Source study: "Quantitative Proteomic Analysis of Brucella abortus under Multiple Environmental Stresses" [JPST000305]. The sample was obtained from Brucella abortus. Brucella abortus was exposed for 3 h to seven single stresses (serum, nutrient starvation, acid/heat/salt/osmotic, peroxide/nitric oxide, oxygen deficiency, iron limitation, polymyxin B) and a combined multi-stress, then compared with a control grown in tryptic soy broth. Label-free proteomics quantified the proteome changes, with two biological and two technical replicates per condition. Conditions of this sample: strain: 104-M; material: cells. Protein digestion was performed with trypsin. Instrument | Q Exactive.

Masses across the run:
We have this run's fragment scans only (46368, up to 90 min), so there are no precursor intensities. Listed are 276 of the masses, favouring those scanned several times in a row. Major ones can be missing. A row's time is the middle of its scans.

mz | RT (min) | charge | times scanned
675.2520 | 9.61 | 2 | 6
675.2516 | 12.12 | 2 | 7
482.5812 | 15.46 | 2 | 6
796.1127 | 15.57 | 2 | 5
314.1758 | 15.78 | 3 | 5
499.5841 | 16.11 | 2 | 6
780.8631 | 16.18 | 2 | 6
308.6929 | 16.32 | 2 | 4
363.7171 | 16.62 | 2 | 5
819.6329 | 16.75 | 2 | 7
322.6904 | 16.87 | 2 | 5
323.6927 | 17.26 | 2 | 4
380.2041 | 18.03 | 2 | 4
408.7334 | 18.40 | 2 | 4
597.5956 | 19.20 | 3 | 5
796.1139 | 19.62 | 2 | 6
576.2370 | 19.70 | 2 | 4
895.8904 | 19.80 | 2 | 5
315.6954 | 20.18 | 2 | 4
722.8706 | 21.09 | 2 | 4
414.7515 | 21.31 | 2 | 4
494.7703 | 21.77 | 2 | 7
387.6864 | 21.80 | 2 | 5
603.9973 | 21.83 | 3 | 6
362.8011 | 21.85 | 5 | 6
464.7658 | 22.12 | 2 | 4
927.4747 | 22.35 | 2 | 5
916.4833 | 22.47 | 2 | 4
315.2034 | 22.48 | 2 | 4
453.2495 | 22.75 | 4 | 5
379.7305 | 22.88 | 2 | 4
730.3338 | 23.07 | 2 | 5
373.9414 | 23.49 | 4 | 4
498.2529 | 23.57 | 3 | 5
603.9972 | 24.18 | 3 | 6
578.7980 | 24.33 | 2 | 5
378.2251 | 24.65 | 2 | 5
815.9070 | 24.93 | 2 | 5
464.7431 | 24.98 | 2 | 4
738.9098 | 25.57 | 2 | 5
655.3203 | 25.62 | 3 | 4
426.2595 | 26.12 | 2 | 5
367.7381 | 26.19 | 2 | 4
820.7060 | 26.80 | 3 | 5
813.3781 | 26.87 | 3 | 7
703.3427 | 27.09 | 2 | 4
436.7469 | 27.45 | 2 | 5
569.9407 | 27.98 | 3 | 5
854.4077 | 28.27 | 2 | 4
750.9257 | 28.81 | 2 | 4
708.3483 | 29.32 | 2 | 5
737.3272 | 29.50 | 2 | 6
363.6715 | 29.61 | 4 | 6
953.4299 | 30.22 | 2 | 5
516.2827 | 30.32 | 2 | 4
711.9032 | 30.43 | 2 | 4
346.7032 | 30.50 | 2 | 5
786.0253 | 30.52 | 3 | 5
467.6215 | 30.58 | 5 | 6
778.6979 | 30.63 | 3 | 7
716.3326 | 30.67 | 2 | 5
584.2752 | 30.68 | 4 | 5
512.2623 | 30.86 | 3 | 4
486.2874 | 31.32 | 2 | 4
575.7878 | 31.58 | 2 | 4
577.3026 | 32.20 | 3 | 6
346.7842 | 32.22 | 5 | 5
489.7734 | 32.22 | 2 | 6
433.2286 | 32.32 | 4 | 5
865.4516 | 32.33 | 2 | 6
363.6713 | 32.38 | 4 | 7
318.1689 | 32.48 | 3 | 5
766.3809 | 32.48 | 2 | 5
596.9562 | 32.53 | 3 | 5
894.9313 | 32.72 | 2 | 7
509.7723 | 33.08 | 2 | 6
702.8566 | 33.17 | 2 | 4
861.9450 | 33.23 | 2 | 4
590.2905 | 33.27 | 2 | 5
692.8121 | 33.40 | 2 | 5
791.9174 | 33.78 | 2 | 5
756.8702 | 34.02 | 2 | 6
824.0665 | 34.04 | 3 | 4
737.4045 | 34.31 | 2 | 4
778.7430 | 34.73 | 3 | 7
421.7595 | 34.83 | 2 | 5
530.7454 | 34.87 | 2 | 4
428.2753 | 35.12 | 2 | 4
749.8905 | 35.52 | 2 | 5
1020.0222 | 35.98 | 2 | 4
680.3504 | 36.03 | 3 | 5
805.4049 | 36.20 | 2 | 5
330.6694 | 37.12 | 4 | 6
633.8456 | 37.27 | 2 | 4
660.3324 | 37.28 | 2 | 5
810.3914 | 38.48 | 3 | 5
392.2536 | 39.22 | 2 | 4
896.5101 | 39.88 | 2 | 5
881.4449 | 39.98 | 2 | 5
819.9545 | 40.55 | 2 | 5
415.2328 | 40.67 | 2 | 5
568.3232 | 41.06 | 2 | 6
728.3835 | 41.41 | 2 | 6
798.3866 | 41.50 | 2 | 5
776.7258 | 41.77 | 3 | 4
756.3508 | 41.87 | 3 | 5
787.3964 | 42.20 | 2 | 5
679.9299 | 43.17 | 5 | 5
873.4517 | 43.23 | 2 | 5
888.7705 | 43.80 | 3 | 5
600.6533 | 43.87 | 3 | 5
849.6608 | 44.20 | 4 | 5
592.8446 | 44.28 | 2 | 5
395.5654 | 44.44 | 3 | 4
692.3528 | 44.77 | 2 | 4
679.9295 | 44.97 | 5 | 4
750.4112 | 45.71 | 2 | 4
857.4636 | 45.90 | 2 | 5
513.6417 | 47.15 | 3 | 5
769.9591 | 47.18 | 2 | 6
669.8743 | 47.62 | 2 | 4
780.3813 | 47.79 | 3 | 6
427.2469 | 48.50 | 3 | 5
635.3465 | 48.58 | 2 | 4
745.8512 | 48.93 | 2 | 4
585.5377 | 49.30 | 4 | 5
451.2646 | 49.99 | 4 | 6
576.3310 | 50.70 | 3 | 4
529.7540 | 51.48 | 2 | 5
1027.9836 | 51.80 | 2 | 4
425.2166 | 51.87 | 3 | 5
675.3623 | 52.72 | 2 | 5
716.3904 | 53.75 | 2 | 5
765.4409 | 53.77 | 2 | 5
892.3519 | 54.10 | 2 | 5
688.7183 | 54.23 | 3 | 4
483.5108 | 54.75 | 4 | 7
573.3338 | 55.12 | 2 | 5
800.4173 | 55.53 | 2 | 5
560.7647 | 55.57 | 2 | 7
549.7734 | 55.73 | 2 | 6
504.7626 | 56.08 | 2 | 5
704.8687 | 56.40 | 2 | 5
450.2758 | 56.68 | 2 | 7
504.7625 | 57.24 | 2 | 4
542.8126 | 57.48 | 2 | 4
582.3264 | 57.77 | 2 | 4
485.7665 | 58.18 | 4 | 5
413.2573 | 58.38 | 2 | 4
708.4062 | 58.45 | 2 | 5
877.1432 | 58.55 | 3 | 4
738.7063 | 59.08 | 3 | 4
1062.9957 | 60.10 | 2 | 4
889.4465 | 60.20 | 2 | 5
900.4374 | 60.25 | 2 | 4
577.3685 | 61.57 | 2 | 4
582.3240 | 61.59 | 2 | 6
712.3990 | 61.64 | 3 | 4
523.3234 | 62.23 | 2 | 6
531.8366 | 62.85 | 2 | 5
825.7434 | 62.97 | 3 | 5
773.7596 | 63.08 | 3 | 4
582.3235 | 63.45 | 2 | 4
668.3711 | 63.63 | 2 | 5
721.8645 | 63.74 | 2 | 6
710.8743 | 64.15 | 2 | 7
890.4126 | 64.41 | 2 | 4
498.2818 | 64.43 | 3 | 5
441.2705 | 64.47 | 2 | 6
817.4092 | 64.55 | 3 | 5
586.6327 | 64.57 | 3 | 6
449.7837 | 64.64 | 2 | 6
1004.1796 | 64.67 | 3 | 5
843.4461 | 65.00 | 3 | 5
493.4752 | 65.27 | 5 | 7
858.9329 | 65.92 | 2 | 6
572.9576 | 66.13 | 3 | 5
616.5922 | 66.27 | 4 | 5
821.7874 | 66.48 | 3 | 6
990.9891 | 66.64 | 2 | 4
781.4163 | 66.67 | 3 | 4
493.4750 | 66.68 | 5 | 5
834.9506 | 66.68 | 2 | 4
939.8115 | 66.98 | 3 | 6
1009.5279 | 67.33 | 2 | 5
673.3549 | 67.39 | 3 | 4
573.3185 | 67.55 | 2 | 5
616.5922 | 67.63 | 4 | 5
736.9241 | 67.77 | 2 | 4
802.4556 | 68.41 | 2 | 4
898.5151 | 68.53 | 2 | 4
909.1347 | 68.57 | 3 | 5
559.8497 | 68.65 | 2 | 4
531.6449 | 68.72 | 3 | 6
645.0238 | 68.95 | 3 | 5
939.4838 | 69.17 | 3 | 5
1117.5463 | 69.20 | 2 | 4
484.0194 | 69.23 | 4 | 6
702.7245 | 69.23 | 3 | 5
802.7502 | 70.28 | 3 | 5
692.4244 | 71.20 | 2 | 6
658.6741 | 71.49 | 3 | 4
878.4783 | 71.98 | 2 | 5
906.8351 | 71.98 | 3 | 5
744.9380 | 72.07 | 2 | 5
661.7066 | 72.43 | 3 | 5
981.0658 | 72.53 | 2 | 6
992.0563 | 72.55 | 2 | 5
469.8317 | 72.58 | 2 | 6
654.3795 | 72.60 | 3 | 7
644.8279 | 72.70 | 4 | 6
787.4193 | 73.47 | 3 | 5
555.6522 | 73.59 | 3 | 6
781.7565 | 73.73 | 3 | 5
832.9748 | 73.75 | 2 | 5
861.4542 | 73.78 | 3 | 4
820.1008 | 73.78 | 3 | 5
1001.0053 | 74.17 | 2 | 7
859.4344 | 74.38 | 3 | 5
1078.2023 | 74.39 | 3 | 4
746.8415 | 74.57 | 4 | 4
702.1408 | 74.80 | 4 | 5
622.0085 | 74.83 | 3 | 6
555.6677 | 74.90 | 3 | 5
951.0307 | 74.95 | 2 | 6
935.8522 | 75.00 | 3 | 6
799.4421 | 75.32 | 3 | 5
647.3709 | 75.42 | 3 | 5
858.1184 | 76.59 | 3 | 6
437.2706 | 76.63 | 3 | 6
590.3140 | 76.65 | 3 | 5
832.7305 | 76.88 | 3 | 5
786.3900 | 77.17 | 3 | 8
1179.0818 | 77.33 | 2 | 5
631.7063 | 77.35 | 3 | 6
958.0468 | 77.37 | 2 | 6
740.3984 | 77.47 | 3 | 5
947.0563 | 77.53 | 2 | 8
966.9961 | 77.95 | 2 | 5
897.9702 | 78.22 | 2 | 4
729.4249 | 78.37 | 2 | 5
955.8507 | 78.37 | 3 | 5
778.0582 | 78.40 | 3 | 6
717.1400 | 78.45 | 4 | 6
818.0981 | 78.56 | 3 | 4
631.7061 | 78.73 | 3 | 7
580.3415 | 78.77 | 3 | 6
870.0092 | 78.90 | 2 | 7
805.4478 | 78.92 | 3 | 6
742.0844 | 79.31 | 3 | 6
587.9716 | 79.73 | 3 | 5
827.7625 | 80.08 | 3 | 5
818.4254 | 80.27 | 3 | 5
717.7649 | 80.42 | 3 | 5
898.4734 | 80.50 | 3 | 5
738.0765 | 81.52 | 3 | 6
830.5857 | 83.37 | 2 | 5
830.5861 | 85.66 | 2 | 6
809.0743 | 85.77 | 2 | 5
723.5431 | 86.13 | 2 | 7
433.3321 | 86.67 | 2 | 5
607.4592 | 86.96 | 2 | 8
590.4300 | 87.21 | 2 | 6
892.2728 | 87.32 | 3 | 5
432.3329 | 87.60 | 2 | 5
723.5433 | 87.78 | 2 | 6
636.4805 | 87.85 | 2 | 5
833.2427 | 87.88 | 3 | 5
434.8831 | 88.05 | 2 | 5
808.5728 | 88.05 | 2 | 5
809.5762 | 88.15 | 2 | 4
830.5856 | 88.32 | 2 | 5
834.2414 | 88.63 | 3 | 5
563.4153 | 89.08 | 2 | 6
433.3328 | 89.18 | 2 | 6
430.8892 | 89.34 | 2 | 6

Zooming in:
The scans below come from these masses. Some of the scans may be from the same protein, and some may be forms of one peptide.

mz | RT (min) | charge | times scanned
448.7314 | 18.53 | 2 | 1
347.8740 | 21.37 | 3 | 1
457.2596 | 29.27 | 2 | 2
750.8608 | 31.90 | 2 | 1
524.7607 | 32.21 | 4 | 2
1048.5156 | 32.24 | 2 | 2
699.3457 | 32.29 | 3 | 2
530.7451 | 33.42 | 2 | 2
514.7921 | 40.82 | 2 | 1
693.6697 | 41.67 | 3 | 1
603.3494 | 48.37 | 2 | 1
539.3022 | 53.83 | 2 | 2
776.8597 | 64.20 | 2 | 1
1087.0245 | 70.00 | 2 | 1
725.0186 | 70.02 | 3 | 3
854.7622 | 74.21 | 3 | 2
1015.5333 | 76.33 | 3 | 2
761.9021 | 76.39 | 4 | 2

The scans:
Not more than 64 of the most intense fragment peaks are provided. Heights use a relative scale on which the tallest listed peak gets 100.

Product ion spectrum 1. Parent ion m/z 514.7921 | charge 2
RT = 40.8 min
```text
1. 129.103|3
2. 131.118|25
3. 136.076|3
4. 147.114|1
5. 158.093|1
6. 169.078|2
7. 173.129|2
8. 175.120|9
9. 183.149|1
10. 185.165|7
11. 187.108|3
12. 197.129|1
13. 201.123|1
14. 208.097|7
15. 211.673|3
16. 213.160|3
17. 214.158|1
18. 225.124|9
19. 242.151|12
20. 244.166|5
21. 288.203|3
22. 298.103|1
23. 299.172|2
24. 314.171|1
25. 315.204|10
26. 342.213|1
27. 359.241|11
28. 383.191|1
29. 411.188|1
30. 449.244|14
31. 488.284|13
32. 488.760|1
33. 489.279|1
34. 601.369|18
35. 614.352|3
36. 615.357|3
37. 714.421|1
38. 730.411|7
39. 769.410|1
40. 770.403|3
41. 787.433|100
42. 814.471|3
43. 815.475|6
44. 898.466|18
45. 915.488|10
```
Putative peptide: LQGELEALR
Posterior probability: 0.99
From: DNA-directed RNA polymerase subunit beta (rpoB, Q57CP8)
Ions assigned: [(158.093, "y1-NH3"), (175.120, "y1"), (214.158, "a2"), (225.124, "b2-NH3"), (242.151, "b2"), (288.203, "y2"), (299.172, "b3"), (314.171, "internal LEA"), (342.213, "y3-NH3"), (359.241, "y3"), (411.188, "b4-NH3"), (449.244, "y8-H2O²⁺"), (488.284, "y4"), (601.369, "y5"), (730.411, "y6"), (770.403, "y7-NH3"), (787.433, "y7"), (898.466, "y8-NH3"), (915.488, "y8")]

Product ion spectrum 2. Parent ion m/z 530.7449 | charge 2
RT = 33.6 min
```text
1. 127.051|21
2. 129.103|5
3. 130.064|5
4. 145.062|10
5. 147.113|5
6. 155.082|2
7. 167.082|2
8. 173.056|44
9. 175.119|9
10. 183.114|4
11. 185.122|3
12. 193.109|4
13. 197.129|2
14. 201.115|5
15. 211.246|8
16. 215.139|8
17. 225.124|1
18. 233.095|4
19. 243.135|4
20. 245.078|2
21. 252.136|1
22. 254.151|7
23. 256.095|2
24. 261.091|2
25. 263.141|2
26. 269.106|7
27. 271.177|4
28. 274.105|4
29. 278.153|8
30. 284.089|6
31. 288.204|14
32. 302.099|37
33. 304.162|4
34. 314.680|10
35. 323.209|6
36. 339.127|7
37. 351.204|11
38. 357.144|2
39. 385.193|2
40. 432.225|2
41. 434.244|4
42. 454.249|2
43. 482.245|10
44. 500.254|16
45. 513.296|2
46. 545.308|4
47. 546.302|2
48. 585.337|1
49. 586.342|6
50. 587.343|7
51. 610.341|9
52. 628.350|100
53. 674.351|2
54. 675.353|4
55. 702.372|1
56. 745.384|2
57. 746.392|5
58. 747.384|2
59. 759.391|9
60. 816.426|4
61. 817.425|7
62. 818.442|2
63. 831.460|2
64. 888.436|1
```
Putative peptide: GDEMPPGVMK
Posterior probability: 0.99
From: DNA-directed RNA polymerase subunit beta (rpoB, Q57CP8)
Ions assigned: [(129.103, "y1-H2O"), (145.062, "a2"), (147.113, "y1"), (155.082, "internal PG"), (173.056, "b2"), (233.095, "internal EM-CO"), (245.078, "internal DE"), (252.136, "internal PPG"), (254.151, "internal PGV"), (261.091, "internal EM"), (274.105, "a3"), (278.153, "y2"), (284.089, "b3-H2O"), (302.099, "b3"), (314.680, "y6²⁺"), (351.204, "internal PPGV"), (385.193, "internal PGVM"), (434.244, "y4"), (482.245, "internal PPGVM"), (628.350, "y6"), (759.391, "y7"), (888.436, "y8")]

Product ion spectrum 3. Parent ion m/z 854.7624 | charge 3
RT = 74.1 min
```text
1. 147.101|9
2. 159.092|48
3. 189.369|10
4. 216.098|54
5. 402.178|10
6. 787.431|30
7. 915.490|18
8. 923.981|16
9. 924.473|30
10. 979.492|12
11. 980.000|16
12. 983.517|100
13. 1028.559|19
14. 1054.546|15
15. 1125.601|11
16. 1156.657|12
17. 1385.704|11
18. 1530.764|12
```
Putative peptide: SQWWQFAVEDEKLQGELEALR
Posterior probability: 0.90
From: DNA-directed RNA polymerase subunit beta (rpoB, Q57CP8)
Ions assigned: [(159.092, "imm W"), (216.098, "b2"), (402.178, "b3"), (787.431, "y7"), (915.490, "y8"), (923.981, "y16²⁺"), (979.492, "y17-NH3²⁺"), (980.000, "y17-NH3²⁺ iso1")]

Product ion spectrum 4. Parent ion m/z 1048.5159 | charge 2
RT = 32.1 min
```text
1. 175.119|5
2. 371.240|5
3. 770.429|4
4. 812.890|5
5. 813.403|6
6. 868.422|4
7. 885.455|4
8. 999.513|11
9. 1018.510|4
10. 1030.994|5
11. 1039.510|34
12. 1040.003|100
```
Putative peptide: QTLEHIYPDNDRNEPVR
Posterior probability: 0.90
From: DNA-directed RNA polymerase subunit beta (rpoB, Q57CP8)
Ions assigned: [(175.119, "y1"), (371.240, "y3"), (770.429, "y6"), (812.890, "y13²⁺"), (868.422, "b7-NH3"), (885.455, "b7"), (999.513, "y8"), (1039.510, "precursor-H2O²⁺"), (1040.003, "precursor-NH3²⁺")]

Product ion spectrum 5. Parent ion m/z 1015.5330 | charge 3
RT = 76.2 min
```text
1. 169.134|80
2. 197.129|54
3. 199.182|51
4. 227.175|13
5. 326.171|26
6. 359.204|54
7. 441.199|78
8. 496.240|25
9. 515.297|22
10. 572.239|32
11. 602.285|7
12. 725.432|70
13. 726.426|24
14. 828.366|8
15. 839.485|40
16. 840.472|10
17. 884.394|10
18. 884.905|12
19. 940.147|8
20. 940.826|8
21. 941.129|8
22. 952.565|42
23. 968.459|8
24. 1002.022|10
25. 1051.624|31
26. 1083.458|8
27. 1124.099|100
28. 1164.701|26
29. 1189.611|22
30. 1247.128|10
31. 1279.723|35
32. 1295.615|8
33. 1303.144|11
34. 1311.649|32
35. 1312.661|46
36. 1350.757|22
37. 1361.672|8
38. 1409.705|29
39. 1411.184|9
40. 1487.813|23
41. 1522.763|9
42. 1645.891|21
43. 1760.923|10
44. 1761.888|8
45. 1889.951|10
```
Putative peptide: ILPVEDMPFLEDGTHADIVLNPLGVPSR
Posterior probability: 0.99
From: DNA-directed RNA polymerase subunit beta (rpoB, Q57CP8)
Ions assigned: [(169.134, "internal PV-CO"), (197.129, "internal PV"), (199.182, "a2"), (227.175, "b2"), (326.171, "internal PVE"), (359.204, "y3"), (441.199, "internal PVED"), (515.297, "y5"), (572.239, "internal PVEDM"), (602.285, "internal PFLED"), (725.432, "y7"), (839.485, "y8"), (952.565, "y9"), (1002.022, "y19²⁺"), (1051.624, "y10"), (1124.099, "y21²⁺"), (1164.701, "y11"), (1189.611, "y22²⁺"), (1247.128, "y23²⁺"), (1279.723, "y12"), (1303.144, "y24-NH3²⁺"), (1311.649, "y24²⁺"), (1350.757, "y13"), (1409.705, "y26²⁺"), (1487.813, "y14"), (1645.891, "y16"), (1760.923, "y17"), (1889.951, "y18")]

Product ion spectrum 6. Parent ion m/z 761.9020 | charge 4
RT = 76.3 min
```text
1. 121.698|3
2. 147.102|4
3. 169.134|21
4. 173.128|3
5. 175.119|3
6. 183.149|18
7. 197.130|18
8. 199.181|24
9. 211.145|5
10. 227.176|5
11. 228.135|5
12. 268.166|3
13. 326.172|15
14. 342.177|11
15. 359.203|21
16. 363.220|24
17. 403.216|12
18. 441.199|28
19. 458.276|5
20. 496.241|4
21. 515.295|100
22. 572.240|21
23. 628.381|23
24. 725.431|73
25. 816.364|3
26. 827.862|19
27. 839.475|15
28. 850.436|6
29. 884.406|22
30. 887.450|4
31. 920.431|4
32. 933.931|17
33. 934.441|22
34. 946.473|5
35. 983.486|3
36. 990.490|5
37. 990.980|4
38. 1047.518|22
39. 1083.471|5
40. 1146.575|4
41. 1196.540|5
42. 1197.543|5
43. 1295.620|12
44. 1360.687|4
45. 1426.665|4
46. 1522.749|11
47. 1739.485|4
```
The same neutral mass as scan 5, in a different charge state and at about the same time. Shared peaks include scan 5's b2, y3, y5, y7 and y8.
Putative peptide: ILPVEDMPFLEDGTHADIVLNPLGVPSR
Posterior probability: 0.90
From: DNA-directed RNA polymerase subunit beta (rpoB, Q57CP8)
Ions assigned: [(169.134, "internal PV-CO"), (175.119, "y1"), (183.149, "internal LP-CO"), (197.130, "internal PV"), (199.181, "a2"), (211.145, "internal LP"), (227.176, "b2"), (228.135, "internal LN"), (268.166, "internal PLG"), (326.172, "internal PVE"), (342.177, "y3-NH3"), (359.203, "y3"), (363.220, "y7²⁺"), (441.199, "internal PVED"), (458.276, "y4"), (515.295, "y5"), (572.240, "internal PVEDM"), (628.381, "y6"), (725.431, "y7"), (839.475, "y8")]

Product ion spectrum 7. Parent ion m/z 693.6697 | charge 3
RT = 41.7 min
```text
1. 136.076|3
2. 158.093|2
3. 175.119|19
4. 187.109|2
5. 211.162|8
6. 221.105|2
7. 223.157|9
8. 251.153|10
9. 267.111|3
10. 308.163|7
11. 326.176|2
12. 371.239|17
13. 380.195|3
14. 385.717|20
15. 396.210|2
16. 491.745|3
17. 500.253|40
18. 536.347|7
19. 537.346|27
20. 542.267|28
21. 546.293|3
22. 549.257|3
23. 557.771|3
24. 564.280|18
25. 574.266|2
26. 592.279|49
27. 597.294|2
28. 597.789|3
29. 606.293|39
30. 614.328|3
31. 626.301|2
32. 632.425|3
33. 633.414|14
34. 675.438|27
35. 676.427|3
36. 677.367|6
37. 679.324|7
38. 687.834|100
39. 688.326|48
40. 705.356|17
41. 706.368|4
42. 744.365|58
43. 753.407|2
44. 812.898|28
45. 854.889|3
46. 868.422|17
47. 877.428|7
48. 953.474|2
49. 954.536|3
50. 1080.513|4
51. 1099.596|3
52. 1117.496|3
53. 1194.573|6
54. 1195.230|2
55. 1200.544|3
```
Against scan 4, this peptide measures about 17.03 Da lighter. Recurring here: scan 4's y1, y3 and y13²⁺. Moved by the same mass: scan 4's b7 to 868.422.
Putative peptide: [Gln->pyro-Glu]-QTLEHIYPDNDRNEPVR
Posterior probability: 0.99
From: DNA-directed RNA polymerase subunit beta (rpoB, Q57CP8)
Ions assigned: [(136.076, "imm Y"), (158.093, "y1-NH3"), (175.119, "y1"), (223.157, "internal HI-CO"), (251.153, "internal HI"), (267.111, "internal EH"), (308.163, "b3-H2O"), (326.176, "b3"), (371.239, "y3"), (380.195, "internal LEH"), (385.717, "y6²⁺"), (491.745, "y8-NH3²⁺"), (500.253, "y8²⁺"), (549.257, "y9-NH3²⁺"), (557.771, "y9²⁺"), (564.280, "a5"), (574.266, "b5-H2O"), (592.279, "b5"), (597.294, "y5-NH3"), (597.789, "y10-NH3²⁺"), (606.293, "y10²⁺"), (614.328, "y5"), (677.367, "a6"), (687.834, "y11²⁺"), (688.326, "b6-NH3"), (705.356, "b6"), (744.365, "y12²⁺"), (753.407, "y6-NH3"), (812.898, "y13²⁺"), (854.889, "b14²⁺"), (868.422, "b7"), (877.428, "y14²⁺"), (1080.513, "b9"), (1194.573, "y10-NH3")]

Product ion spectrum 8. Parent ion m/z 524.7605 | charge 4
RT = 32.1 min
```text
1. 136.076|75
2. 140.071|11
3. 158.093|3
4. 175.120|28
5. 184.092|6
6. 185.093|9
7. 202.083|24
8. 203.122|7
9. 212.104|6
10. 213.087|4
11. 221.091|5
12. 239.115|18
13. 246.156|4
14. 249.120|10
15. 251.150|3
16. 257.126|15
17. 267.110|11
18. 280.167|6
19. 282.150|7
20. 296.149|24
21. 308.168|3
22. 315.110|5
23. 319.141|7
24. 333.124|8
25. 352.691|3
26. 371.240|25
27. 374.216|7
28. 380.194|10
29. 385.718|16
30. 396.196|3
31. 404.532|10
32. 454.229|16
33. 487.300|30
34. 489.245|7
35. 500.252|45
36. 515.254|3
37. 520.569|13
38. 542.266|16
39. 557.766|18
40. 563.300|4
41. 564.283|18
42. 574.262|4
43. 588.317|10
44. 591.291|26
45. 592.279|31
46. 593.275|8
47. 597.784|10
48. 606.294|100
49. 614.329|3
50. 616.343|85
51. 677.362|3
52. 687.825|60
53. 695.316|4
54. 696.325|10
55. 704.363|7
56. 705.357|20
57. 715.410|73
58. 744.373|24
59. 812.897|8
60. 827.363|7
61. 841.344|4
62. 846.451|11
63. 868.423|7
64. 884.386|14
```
Same neutral mass as scan 4, in a different charge state and at about the same time. The peaks in common include scan 4's y1, y3 and y13²⁺.
Putative peptide: QTLEHIYPDNDRNEPVR
Posterior probability: 0.99
From: DNA-directed RNA polymerase subunit beta (rpoB, Q57CP8)
Ions assigned: [(136.076, "imm Y"), (158.093, "y1-NH3"), (175.120, "y1"), (212.104, "b2-H2O"), (213.087, "b2-NH3"), (239.115, "internal EH-CO"), (251.150, "internal HI"), (267.110, "internal EH"), (296.149, "b5-H2O²⁺"), (352.691, "b6-H2O²⁺"), (371.240, "y3"), (380.194, "internal LEH"), (385.718, "y6²⁺"), (404.532, "y10³⁺"), (454.229, "b4-H2O"), (500.252, "y8²⁺"), (542.266, "y13³⁺"), (557.766, "y9²⁺"), (591.291, "b5-H2O"), (592.279, "b5-NH3"), (597.784, "b10-NH3²⁺"), (606.294, "b10²⁺"), (614.329, "y5"), (687.825, "y11²⁺"), (705.357, "b6-NH3"), (744.373, "y12²⁺"), (812.897, "y13²⁺"), (868.423, "b7-NH3")]

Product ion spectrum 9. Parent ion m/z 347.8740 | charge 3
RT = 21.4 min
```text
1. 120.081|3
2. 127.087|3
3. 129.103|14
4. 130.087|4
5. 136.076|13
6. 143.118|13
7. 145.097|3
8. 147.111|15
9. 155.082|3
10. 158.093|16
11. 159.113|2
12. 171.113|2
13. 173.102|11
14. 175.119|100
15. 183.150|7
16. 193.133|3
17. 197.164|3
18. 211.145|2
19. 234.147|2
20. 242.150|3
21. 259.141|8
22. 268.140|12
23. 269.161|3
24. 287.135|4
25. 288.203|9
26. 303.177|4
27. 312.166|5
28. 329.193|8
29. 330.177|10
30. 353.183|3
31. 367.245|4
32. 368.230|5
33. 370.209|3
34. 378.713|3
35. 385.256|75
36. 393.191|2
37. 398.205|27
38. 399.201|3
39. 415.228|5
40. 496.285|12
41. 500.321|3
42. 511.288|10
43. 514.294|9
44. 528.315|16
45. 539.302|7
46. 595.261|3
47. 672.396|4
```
Putative peptide: KTANIEPLR
Posterior probability: 0.99
From: DNA-directed RNA polymerase subunit beta (rpoB, Q57CP8)
Ions assigned: [(158.093, "y1-NH3"), (175.119, "y1"), (183.150, "internal PL-CO"), (193.133, "y3²⁺"), (211.145, "internal PL"), (287.135, "internal TAN"), (288.203, "y2"), (367.245, "y3-H2O"), (368.230, "y3-NH3"), (385.256, "y3"), (398.205, "b4-NH3"), (415.228, "b4"), (496.285, "y4-H2O"), (500.321, "a5"), (511.288, "b5-NH3"), (514.294, "y4"), (528.315, "b5")]

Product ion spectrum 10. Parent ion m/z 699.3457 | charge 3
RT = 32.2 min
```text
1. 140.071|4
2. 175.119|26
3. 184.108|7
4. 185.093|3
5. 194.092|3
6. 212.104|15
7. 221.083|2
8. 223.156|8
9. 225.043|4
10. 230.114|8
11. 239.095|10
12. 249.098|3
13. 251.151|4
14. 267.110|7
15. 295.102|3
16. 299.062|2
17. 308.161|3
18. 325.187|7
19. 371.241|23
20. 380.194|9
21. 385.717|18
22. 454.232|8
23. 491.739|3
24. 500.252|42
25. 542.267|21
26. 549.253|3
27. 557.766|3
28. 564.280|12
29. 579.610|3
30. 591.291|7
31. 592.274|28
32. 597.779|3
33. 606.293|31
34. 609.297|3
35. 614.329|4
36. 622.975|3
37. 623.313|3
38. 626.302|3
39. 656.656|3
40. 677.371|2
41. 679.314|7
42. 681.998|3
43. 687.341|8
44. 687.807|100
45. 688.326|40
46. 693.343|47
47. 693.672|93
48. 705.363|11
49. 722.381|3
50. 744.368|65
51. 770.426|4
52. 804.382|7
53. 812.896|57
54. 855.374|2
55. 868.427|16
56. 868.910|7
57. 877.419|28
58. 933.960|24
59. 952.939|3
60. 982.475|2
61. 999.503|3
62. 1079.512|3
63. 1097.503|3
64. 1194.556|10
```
Same neutral mass as scan 4, in a different charge state and at about the same time. The peaks in common include that scan's y1, y3, y6, y8 and y13²⁺.
Putative peptide: QTLEHIYPDNDRNEPVR
Posterior probability: 0.99
From: DNA-directed RNA polymerase subunit beta (rpoB, Q57CP8)
Ions assigned: [(175.119, "y1"), (212.104, "b2-H2O"), (223.156, "internal HI-CO"), (230.114, "b2"), (249.098, "internal EH-H2O"), (251.151, "internal HI"), (267.110, "internal EH"), (325.187, "b3-H2O"), (371.241, "y3"), (380.194, "internal LEH"), (385.717, "y6²⁺"), (454.232, "b4-H2O"), (491.739, "y8-NH3²⁺"), (500.252, "y8²⁺"), (549.253, "y9-NH3²⁺"), (557.766, "y9²⁺"), (591.291, "b5-H2O"), (592.274, "b5-NH3"), (597.779, "b10-NH3²⁺"), (606.293, "b10²⁺"), (609.297, "b5"), (614.329, "y5"), (622.975, "y15³⁺"), (623.313, "y15³⁺ iso1"), (656.656, "y16³⁺"), (679.314, "y11-NH3²⁺"), (693.343, "precursor-H2O³⁺"), (693.672, "precursor-NH3³⁺"), (705.363, "b6-NH3"), (722.381, "b6"), (744.368, "y12²⁺"), (770.426, "y6"), (804.382, "y13-NH3²⁺"), (812.896, "y13²⁺"), (868.427, "b7-NH3"), (868.910, "y14-NH3²⁺"), (877.419, "y14²⁺"), (933.960, "y15²⁺"), (952.939, "b16-NH3²⁺"), (982.475, "y8-NH3"), (999.503, "y8"), (1079.512, "b9-H2O"), (1097.503, "y9-NH3"), (1194.556, "b10-NH3")]

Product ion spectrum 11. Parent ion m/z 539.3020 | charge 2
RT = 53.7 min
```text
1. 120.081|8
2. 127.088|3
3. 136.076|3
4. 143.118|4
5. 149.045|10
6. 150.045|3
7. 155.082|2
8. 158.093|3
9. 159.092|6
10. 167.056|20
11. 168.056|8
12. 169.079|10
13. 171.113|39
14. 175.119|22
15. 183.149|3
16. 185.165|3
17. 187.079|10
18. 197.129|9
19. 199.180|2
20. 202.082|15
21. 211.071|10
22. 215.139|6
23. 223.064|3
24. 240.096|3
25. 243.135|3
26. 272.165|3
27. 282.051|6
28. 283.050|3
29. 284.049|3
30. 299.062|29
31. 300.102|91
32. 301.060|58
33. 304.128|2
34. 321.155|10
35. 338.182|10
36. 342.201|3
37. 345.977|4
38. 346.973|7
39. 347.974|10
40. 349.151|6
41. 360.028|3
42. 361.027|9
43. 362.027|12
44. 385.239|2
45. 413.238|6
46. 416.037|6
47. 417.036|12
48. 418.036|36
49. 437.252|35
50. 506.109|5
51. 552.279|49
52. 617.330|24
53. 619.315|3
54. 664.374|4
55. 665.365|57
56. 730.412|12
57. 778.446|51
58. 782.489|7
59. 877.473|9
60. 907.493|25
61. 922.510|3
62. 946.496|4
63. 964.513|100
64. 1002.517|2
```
Putative peptide: IGELLDVYR
Posterior probability: 0.99
From: DNA-directed RNA polymerase subunit beta (rpoB, Q57CP8)
Ions assigned: [(136.076, "imm Y"), (143.118, "a2"), (158.093, "y1-NH3"), (171.113, "b2"), (175.119, "y1"), (215.139, "internal EL-CO"), (243.135, "internal EL"), (321.155, "y2-NH3"), (338.182, "y2"), (342.201, "internal LLD"), (413.238, "b4"), (437.252, "y3"), (552.279, "y4"), (665.365, "y5"), (778.446, "y6"), (907.493, "y7"), (946.496, "y8-H2O"), (964.513, "y8")]

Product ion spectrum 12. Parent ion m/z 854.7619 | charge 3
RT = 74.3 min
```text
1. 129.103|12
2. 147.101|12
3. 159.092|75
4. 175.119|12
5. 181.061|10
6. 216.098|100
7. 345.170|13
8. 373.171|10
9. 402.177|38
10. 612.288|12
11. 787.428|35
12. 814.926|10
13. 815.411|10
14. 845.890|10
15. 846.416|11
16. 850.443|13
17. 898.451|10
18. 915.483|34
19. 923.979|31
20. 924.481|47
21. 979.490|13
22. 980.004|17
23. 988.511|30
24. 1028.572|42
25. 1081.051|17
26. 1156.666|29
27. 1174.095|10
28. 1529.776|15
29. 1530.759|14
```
Same precursor as scan 3 and at about the same time. Recurring here: that scan's b2, b3, y7, y8 and y16²⁺.
Putative peptide: SQWWQFAVEDEKLQGELEALR
Posterior probability: 0.99
From: DNA-directed RNA polymerase subunit beta (rpoB, Q57CP8)
Ions assigned: [(159.092, "imm W"), (175.119, "y1"), (216.098, "b2"), (373.171, "internal DEK"), (402.177, "b3"), (787.428, "y7"), (814.926, "y14²⁺"), (850.443, "y15²⁺"), (898.451, "y8-NH3"), (915.483, "y8"), (923.979, "y16²⁺"), (924.481, "y16²⁺ iso1"), (979.490, "y17-NH3²⁺"), (1028.572, "y9"), (1081.051, "y18²⁺"), (1156.666, "y10"), (1174.095, "y19²⁺"), (1529.776, "y13")]

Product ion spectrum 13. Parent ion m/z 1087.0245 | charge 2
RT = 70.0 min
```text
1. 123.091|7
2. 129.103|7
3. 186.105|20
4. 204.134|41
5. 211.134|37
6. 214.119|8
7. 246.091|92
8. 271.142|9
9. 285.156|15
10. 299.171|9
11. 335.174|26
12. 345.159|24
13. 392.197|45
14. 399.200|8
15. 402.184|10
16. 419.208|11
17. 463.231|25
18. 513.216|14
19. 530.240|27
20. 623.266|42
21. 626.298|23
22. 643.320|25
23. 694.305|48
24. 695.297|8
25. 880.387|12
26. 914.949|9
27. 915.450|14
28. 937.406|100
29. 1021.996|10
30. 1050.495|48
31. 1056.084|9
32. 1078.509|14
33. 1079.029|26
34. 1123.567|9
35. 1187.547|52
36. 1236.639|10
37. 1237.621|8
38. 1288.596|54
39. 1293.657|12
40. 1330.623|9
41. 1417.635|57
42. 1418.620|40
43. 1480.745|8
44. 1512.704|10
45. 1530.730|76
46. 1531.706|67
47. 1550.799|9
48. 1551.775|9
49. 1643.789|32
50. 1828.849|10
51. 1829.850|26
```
Putative peptide: MNVGQILETHLGWAC[Carbamidomethyl]AGMGK
Posterior probability: 0.99
From: DNA-directed RNA polymerase subunit beta (rpoB, Q57CP8)
Ions assigned: [(129.103, "y1-H2O"), (204.134, "y2"), (214.119, "internal NV"), (246.091, "b2"), (271.142, "internal NVG"), (285.156, "internal VGQ"), (299.171, "internal GQI"), (335.174, "y3"), (345.159, "b3"), (392.197, "y4"), (399.200, "internal NVGQ"), (402.184, "b4"), (463.231, "y5"), (513.216, "b5-NH3"), (530.240, "b5"), (623.266, "y6"), (626.298, "b6-NH3"), (643.320, "b6"), (694.305, "y7"), (880.387, "y8"), (914.949, "y17²⁺"), (915.450, "y17²⁺ iso1"), (937.406, "y9"), (1050.495, "y10"), (1078.509, "precursor-NH3²⁺"), (1123.567, "b10"), (1187.547, "y11"), (1236.639, "b11"), (1288.596, "y12"), (1293.657, "b12"), (1417.635, "y13"), (1512.704, "y14-H2O"), (1530.730, "y14"), (1550.799, "b14"), (1643.789, "y15")]

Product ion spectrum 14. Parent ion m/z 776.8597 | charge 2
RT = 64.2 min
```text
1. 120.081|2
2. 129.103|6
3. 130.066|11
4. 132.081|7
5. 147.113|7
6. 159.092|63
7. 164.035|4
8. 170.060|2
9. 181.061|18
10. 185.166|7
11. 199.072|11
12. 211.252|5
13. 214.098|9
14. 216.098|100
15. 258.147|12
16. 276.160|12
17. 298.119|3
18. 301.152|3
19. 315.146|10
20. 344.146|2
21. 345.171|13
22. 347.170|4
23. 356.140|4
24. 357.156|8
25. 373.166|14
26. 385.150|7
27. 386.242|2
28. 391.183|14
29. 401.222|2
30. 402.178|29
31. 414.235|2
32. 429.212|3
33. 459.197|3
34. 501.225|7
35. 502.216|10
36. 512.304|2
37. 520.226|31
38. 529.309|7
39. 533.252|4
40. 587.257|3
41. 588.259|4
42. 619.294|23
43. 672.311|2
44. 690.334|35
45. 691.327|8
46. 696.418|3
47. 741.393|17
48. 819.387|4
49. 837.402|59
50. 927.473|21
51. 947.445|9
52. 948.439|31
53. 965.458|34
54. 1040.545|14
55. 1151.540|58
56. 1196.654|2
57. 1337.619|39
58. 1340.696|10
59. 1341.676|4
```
Relative to scan 12, the neutral mass is about 1009.56 Da lighter. Shared peaks include that scan's b2 and b3. Shifted by that mass: scan 12's y13 to 520.226 (y4 here).
Putative peptide: SQWWQFAVEDEK
Posterior probability: 0.99
From: DNA-directed RNA polymerase subunit beta (rpoB, Q57CP8)
Ions assigned: [(120.081, "imm F"), (129.103, "y1-H2O"), (147.113, "y1"), (159.092, "imm W"), (199.072, "b2-NH3"), (216.098, "b2"), (258.147, "y2-H2O"), (276.160, "y2"), (315.146, "internal QW"), (344.146, "internal VED"), (345.171, "internal WW-CO"), (347.170, "internal QFA"), (373.166, "internal WW"), (385.150, "b3-NH3"), (391.183, "y3"), (402.178, "b3"), (501.225, "internal QWW"), (502.216, "y4-H2O"), (520.226, "y4"), (533.252, "internal WQFA"), (588.259, "b4"), (619.294, "y5"), (690.334, "y6"), (819.387, "y7-H2O"), (837.402, "y7"), (947.445, "y8-H2O"), (948.439, "y8-NH3"), (965.458, "y8"), (1151.540, "y9"), (1337.619, "y10")]
Looks chimeric with: LVGSGVIWPDLGSPR, 2+, precursor 776.93. Ions: b5 414.235, y5 529.309, y7 741.393, y8 927.473, y13 1340.696

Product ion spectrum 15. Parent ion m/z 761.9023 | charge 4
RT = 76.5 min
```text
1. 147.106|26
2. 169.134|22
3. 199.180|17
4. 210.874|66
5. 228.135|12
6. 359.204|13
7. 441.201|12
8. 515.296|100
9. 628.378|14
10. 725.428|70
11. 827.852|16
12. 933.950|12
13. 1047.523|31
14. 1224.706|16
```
Same precursor as scan 6 and at about the same time. Shared peaks include that scan's y3, y5, y6 and y7.
Putative peptide: ILPVEDMPFLEDGTHADIVLNPLGVPSR
Posterior probability: 0.60
Other candidates: something else (prob. 0.40)
From: DNA-directed RNA polymerase subunit beta (rpoB, Q57CP8), if the peptide is right
Ions assigned: [(199.180, "a2"), (228.135, "internal LN"), (359.204, "y3"), (441.201, "internal PVED"), (515.296, "y5"), (628.378, "y6"), (725.428, "y7")]

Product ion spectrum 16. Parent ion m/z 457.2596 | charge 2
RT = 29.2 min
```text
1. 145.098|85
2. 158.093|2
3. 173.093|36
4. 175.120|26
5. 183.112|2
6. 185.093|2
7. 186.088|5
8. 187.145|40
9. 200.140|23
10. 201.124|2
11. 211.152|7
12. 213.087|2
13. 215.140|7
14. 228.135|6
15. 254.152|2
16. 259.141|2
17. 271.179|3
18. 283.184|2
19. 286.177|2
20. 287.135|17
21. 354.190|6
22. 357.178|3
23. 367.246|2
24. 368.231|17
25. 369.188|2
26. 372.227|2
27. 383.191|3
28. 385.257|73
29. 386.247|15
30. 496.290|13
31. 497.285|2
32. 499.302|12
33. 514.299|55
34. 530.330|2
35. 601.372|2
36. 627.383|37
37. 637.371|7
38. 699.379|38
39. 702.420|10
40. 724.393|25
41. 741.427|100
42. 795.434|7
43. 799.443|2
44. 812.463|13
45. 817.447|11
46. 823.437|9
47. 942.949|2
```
Relative to scan 9, this peptide measures about 128.10 Da lighter. Shared peaks include that scan's y1, y3 and y4. Moved by the same mass: that scan's b4 to 287.135 (b3 here).
Putative peptide: TANIEPLR
Posterior probability: 0.99
From: DNA-directed RNA polymerase subunit beta (rpoB, Q57CP8)
Ions assigned: [(145.098, "a2"), (158.093, "y1-NH3"), (173.093, "b2"), (175.120, "y1"), (186.088, "internal AN"), (200.140, "internal NI-CO"), (228.135, "internal NI"), (259.141, "a3"), (271.179, "y2-NH3"), (287.135, "b3"), (357.178, "internal NIE"), (367.246, "y3-H2O"), (368.231, "y3-NH3"), (383.191, "b4-NH3"), (385.257, "y3"), (496.290, "y4-H2O"), (514.299, "y4"), (627.383, "y5"), (741.427, "y6"), (795.434, "y7-NH3"), (812.463, "y7")]
Looks chimeric with: PDTALIER, 2+, precursor 457.75. Ions: b2 213.087, y4 530.330, y5 601.372, y6 702.420, y7 817.447

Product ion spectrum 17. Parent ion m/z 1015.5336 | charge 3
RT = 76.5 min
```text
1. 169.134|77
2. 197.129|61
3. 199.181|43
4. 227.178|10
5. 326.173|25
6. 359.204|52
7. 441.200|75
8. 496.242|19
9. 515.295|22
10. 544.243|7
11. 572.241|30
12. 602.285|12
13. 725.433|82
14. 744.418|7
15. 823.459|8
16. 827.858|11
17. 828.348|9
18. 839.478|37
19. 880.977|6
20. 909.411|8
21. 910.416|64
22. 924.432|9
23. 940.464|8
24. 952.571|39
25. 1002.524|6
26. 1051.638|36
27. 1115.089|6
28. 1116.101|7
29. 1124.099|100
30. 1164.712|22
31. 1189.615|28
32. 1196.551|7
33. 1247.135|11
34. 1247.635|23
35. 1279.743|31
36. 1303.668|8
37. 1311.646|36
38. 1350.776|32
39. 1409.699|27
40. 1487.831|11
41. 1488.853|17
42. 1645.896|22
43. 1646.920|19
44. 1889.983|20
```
The same neutral mass as scan 6, in a different charge state and at about the same time. Recurring here: that scan's b2, y3, y5, y7 and y8.
Putative peptide: ILPVEDMPFLEDGTHADIVLNPLGVPSR
Posterior probability: 0.99
From: DNA-directed RNA polymerase subunit beta (rpoB, Q57CP8)
Ions assigned: [(169.134, "internal PV-CO"), (197.129, "internal PV"), (199.181, "a2"), (227.178, "b2"), (326.173, "internal PVE"), (359.204, "y3"), (441.200, "internal PVED"), (515.295, "y5"), (572.241, "internal PVEDM"), (602.285, "internal PFLED"), (725.433, "y7"), (744.418, "y14²⁺"), (823.459, "y16²⁺"), (839.478, "y8"), (880.977, "y17²⁺"), (952.571, "y9"), (1051.638, "y10"), (1115.089, "y21-H2O²⁺"), (1124.099, "y21²⁺"), (1164.712, "y11"), (1189.615, "y22²⁺"), (1247.135, "y23²⁺"), (1247.635, "y23²⁺ iso1"), (1279.743, "y12"), (1311.646, "y24²⁺"), (1350.776, "y13"), (1409.699, "y26²⁺"), (1487.831, "y14"), (1645.896, "y16"), (1889.983, "y18")]

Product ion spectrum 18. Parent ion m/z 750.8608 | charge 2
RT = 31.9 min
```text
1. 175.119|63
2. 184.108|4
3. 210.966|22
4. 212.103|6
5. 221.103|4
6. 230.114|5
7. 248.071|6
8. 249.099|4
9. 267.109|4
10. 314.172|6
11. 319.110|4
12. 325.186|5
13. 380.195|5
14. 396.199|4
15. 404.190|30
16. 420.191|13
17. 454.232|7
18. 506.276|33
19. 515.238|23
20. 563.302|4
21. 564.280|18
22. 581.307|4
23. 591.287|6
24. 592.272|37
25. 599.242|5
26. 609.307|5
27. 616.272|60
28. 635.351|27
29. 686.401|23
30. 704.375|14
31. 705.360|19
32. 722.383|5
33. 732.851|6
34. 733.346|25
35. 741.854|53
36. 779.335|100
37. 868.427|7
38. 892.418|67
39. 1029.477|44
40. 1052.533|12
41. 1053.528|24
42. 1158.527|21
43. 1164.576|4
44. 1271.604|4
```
Relative to scan 10, this peptide measures about 595.31 Da lighter. The peaks in common include scan 10's b2, b6 and y1. Shifted by that mass, divided by the ion's charge: that scan's y8 to 404.190 (y3 here), y13²⁺ to 515.238 (y8²⁺ here).
Putative peptide: QTLEHIYPDNDR
Posterior probability: 0.99
From: DNA-directed RNA polymerase subunit beta (rpoB, Q57CP8)
Ions assigned: [(175.119, "y1"), (212.103, "b2-H2O"), (230.114, "b2"), (249.099, "internal EH-H2O"), (267.109, "internal EH"), (325.186, "b3-H2O"), (380.195, "internal LEH"), (404.190, "y3"), (454.232, "b4-H2O"), (515.238, "y8²⁺"), (591.287, "b5-H2O"), (592.272, "b5-NH3"), (599.242, "y5-NH3"), (616.272, "y5"), (704.375, "b6-H2O"), (705.360, "b6-NH3"), (722.383, "b6"), (741.854, "precursor-H2O²⁺"), (779.335, "y6"), (868.427, "b7-NH3"), (892.418, "y7"), (1029.477, "y8"), (1158.527, "y9"), (1271.604, "y10")]

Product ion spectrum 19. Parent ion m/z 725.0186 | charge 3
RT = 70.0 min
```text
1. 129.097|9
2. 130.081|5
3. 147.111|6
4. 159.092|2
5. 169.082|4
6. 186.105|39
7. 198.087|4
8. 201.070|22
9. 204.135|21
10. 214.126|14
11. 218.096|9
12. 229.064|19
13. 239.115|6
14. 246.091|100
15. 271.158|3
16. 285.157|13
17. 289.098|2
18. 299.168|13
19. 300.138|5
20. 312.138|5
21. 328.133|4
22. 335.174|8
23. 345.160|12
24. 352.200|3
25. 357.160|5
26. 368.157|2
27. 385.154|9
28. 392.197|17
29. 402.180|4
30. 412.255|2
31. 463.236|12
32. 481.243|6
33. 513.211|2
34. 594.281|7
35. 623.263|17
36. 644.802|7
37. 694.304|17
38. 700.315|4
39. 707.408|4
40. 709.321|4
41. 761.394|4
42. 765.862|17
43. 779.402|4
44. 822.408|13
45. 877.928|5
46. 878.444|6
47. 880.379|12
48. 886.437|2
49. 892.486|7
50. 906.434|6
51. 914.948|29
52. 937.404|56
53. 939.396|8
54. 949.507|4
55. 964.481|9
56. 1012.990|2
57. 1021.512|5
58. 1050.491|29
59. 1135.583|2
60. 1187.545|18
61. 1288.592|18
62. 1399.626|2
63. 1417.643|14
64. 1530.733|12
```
The same neutral mass as scan 13, in a different charge state and at about the same time. The peaks in common include scan 13's y8, y9, y10, y11, y12, y13, y14 and y17²⁺.
Putative peptide: MNVGQILETHLGWAC[Carbamidomethyl]AGMGK
Posterior probability: 0.99
From: DNA-directed RNA polymerase subunit beta (rpoB, Q57CP8)
Ions assigned: [(147.111, "y1"), (159.092, "imm W"), (204.135, "y2"), (218.096, "a2"), (229.064, "b2-NH3"), (239.115, "internal TH"), (246.091, "b2"), (285.157, "internal VGQ"), (289.098, "internal C[Carbamidomethyl]AG"), (312.138, "y6²⁺"), (328.133, "b3-NH3"), (335.174, "y3"), (345.160, "b3"), (352.200, "internal THL"), (368.157, "internal ETH"), (385.154, "b4-NH3"), (392.197, "y4"), (402.180, "b4"), (412.255, "internal GQIL"), (463.236, "y5"), (481.243, "internal LETH"), (513.211, "b5-NH3"), (594.281, "y11²⁺"), (623.263, "y6"), (644.802, "y12²⁺"), (694.304, "y7"), (700.315, "y13-H2O²⁺"), (709.321, "y13²⁺"), (765.862, "y14²⁺"), (822.408, "y15²⁺"), (877.928, "y16-NH3²⁺"), (880.379, "y8"), (886.437, "y16²⁺"), (906.434, "y17-NH3²⁺"), (914.948, "y17²⁺"), (937.404, "y9"), (964.481, "y18²⁺"), (1012.990, "y19-NH3²⁺"), (1021.512, "y19²⁺"), (1050.491, "y10"), (1187.545, "y11"), (1288.592, "y12"), (1399.626, "y13-H2O"), (1417.643, "y13"), (1530.733, "y14")]

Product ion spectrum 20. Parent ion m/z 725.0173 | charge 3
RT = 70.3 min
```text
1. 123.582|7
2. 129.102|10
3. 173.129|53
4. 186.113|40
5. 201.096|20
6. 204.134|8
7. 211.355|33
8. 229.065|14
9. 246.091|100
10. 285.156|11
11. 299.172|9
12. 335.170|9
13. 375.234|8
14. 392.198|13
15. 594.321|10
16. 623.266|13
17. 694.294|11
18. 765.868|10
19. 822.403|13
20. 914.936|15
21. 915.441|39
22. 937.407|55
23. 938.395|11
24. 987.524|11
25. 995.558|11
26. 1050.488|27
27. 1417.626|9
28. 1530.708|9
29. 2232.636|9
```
The same precursor as scan 19 and at about the same time. Shared peaks include that scan's y7, y9, y10, y13, y14, y14²⁺, y15²⁺ and y17²⁺.
Putative peptide: MNVGQILETHLGWAC[Carbamidomethyl]AGMGK
Posterior probability: 0.99
From: DNA-directed RNA polymerase subunit beta (rpoB, Q57CP8)
Ions assigned: [(129.102, "y1-H2O"), (204.134, "y2"), (229.065, "b2-NH3"), (246.091, "b2"), (285.156, "internal VGQ"), (299.172, "internal GQI"), (335.170, "y3"), (392.198, "y4"), (623.266, "y6"), (694.294, "y7"), (765.868, "y14²⁺"), (822.403, "y15²⁺"), (914.936, "y17²⁺"), (937.407, "y9"), (1050.488, "y10"), (1417.626, "y13"), (1530.708, "y14")]

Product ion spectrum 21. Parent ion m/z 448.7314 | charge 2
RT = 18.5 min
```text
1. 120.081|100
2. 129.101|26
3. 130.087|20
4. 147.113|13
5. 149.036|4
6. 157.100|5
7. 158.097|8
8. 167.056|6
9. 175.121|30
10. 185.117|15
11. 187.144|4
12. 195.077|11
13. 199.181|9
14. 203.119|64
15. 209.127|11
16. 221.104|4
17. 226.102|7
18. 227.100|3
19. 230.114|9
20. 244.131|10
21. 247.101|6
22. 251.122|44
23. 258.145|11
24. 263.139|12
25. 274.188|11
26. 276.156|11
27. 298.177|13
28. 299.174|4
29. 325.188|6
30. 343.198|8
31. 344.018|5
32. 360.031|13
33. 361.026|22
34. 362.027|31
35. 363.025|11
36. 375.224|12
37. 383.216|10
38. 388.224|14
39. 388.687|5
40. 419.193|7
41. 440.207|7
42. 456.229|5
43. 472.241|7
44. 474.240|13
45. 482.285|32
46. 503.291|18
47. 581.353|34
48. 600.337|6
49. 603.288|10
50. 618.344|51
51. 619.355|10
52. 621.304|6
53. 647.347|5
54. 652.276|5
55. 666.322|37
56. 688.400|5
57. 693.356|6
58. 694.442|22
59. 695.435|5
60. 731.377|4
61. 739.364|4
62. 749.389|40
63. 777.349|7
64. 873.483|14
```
Putative peptide: FMDKVEK
Posterior probability: 0.99
From: DNA-directed RNA polymerase subunit beta (rpoB, Q57CP8)
Ions assigned: [(120.081, "imm F"), (129.101, "y1-H2O"), (130.087, "y1-NH3"), (147.113, "y1"), (251.122, "a2"), (258.145, "y2-H2O"), (276.156, "y2"), (343.198, "internal DKV"), (375.224, "y3"), (472.241, "internal DKVE"), (474.240, "internal MDKV"), (600.337, "y5-H2O"), (603.288, "b5-H2O"), (618.344, "y5"), (621.304, "b5"), (731.377, "y6-H2O"), (749.389, "y6")]

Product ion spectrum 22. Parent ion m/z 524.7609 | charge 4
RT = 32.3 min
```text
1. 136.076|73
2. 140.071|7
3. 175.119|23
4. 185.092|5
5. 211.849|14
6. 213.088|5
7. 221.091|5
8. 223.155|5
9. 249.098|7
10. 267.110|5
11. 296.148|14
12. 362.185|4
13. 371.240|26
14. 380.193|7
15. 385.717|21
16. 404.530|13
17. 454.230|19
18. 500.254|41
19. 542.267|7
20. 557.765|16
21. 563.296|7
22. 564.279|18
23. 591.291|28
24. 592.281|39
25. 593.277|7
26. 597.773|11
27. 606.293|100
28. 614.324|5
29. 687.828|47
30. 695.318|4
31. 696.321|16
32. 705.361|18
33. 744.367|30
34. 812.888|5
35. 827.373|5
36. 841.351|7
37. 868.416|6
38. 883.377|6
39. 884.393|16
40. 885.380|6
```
Same neutral mass as scan 10, at another charge and at about the same time. The peaks in common include that scan's y1, y3, y5, y6²⁺, y8²⁺, y9²⁺, y12²⁺ and y13²⁺.
Putative peptide: QTLEHIYPDNDRNEPVR
Posterior probability: 0.99
From: DNA-directed RNA polymerase subunit beta (rpoB, Q57CP8)
Ions assigned: [(136.076, "imm Y"), (175.119, "y1"), (213.088, "b2-NH3"), (249.098, "internal EH-H2O"), (267.110, "internal EH"), (296.148, "b5-H2O²⁺"), (362.185, "internal LEH-H2O"), (371.240, "y3"), (380.193, "internal LEH"), (385.717, "y6²⁺"), (404.530, "y10³⁺"), (454.230, "b4-H2O"), (500.254, "y8²⁺"), (542.267, "y13³⁺"), (557.765, "y9²⁺"), (591.291, "b5-H2O"), (597.773, "b10-NH3²⁺"), (606.293, "b10²⁺"), (614.324, "y5"), (687.828, "y11²⁺"), (705.361, "b6-NH3"), (744.367, "y12²⁺"), (812.888, "y13²⁺"), (868.416, "b7-NH3")]

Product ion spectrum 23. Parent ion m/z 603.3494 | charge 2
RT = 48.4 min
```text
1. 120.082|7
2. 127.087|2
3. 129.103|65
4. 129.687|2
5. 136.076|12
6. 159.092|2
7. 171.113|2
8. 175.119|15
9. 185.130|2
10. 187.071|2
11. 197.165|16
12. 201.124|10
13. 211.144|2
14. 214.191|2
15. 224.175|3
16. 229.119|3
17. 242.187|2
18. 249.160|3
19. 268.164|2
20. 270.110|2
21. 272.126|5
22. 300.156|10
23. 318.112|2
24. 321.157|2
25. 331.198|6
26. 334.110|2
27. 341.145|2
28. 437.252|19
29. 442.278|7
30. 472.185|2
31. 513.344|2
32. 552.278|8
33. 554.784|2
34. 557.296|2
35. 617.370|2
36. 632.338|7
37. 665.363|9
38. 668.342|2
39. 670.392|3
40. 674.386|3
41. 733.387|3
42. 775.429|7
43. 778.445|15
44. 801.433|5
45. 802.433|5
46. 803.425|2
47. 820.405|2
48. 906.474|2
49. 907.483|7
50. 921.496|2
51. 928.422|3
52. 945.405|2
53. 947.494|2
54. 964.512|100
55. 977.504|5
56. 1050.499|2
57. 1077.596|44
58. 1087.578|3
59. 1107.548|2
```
Relative to scan 11, the neutral mass is about 128.09 Da heavier. Recurring here: that scan's y1, y3, y4, y5, y6, y7 and y8.
Putative peptide: KIGELLDVYR
Posterior probability: 0.99
From: DNA-directed RNA polymerase subunit beta (rpoB, Q57CP8)
Ions assigned: [(136.076, "imm Y"), (171.113, "internal IG"), (175.119, "y1"), (187.071, "internal GE"), (214.191, "a2"), (224.175, "b2-H2O"), (242.187, "b2"), (321.157, "y2-NH3"), (437.252, "y3"), (552.278, "y4"), (665.363, "y5"), (778.445, "y6"), (907.483, "y7"), (947.494, "y8-NH3"), (964.512, "y8"), (1077.596, "y9")]
Looks chimeric with: DIAMTGEVTLR, 2+, precursor 603.32. Ions: b2 229.119, b3 300.156, y6 674.386, y7 775.429, y8 906.474, y9 977.504

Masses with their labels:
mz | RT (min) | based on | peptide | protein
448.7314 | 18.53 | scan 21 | FMDKVEK | rpoB
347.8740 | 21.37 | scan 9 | KTANIEPLR | rpoB
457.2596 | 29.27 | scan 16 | TANIEPLR | rpoB
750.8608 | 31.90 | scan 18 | QTLEHIYPDNDR | rpoB
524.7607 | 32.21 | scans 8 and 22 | QTLEHIYPDNDRNEPVR | rpoB
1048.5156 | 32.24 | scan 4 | QTLEHIYPDNDRNEPVR | rpoB
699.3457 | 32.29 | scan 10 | QTLEHIYPDNDRNEPVR | rpoB
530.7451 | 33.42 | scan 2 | GDEMPPGVMK | rpoB
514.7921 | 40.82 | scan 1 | LQGELEALR | rpoB
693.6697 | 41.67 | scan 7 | [Gln->pyro-Glu]-QTLEHIYPDNDRNEPVR | rpoB
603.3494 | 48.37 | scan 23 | KIGELLDVYR | rpoB
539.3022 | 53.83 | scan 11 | IGELLDVYR | rpoB
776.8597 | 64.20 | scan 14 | SQWWQFAVEDEK | rpoB
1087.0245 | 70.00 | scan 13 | MNVGQILETHLGWAC[Carbamidomethyl]AGMGK | rpoB
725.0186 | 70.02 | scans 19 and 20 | MNVGQILETHLGWAC[Carbamidomethyl]AGMGK | rpoB
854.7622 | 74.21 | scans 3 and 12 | SQWWQFAVEDEKLQGELEALR | rpoB
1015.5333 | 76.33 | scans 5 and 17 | ILPVEDMPFLEDGTHADIVLNPLGVPSR | rpoB
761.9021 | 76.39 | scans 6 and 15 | ILPVEDMPFLEDGTHADIVLNPLGVPSR | rpoB

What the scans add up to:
- Scans 1, 2, 3, 4, 5, 6, 7, 8, 9, 10, 11, 12, 13, 14, 16, 17, 18, 19, 20, 21, 22 and 23: 13 peptides of DNA-directed RNA polymerase subunit beta (rpoB, Q57CP8). These scans cover residues 1017-1037, 1051-1057, 1061-1070 and 1101-1184 of its 1377 residues. Scan 15 may belong here too.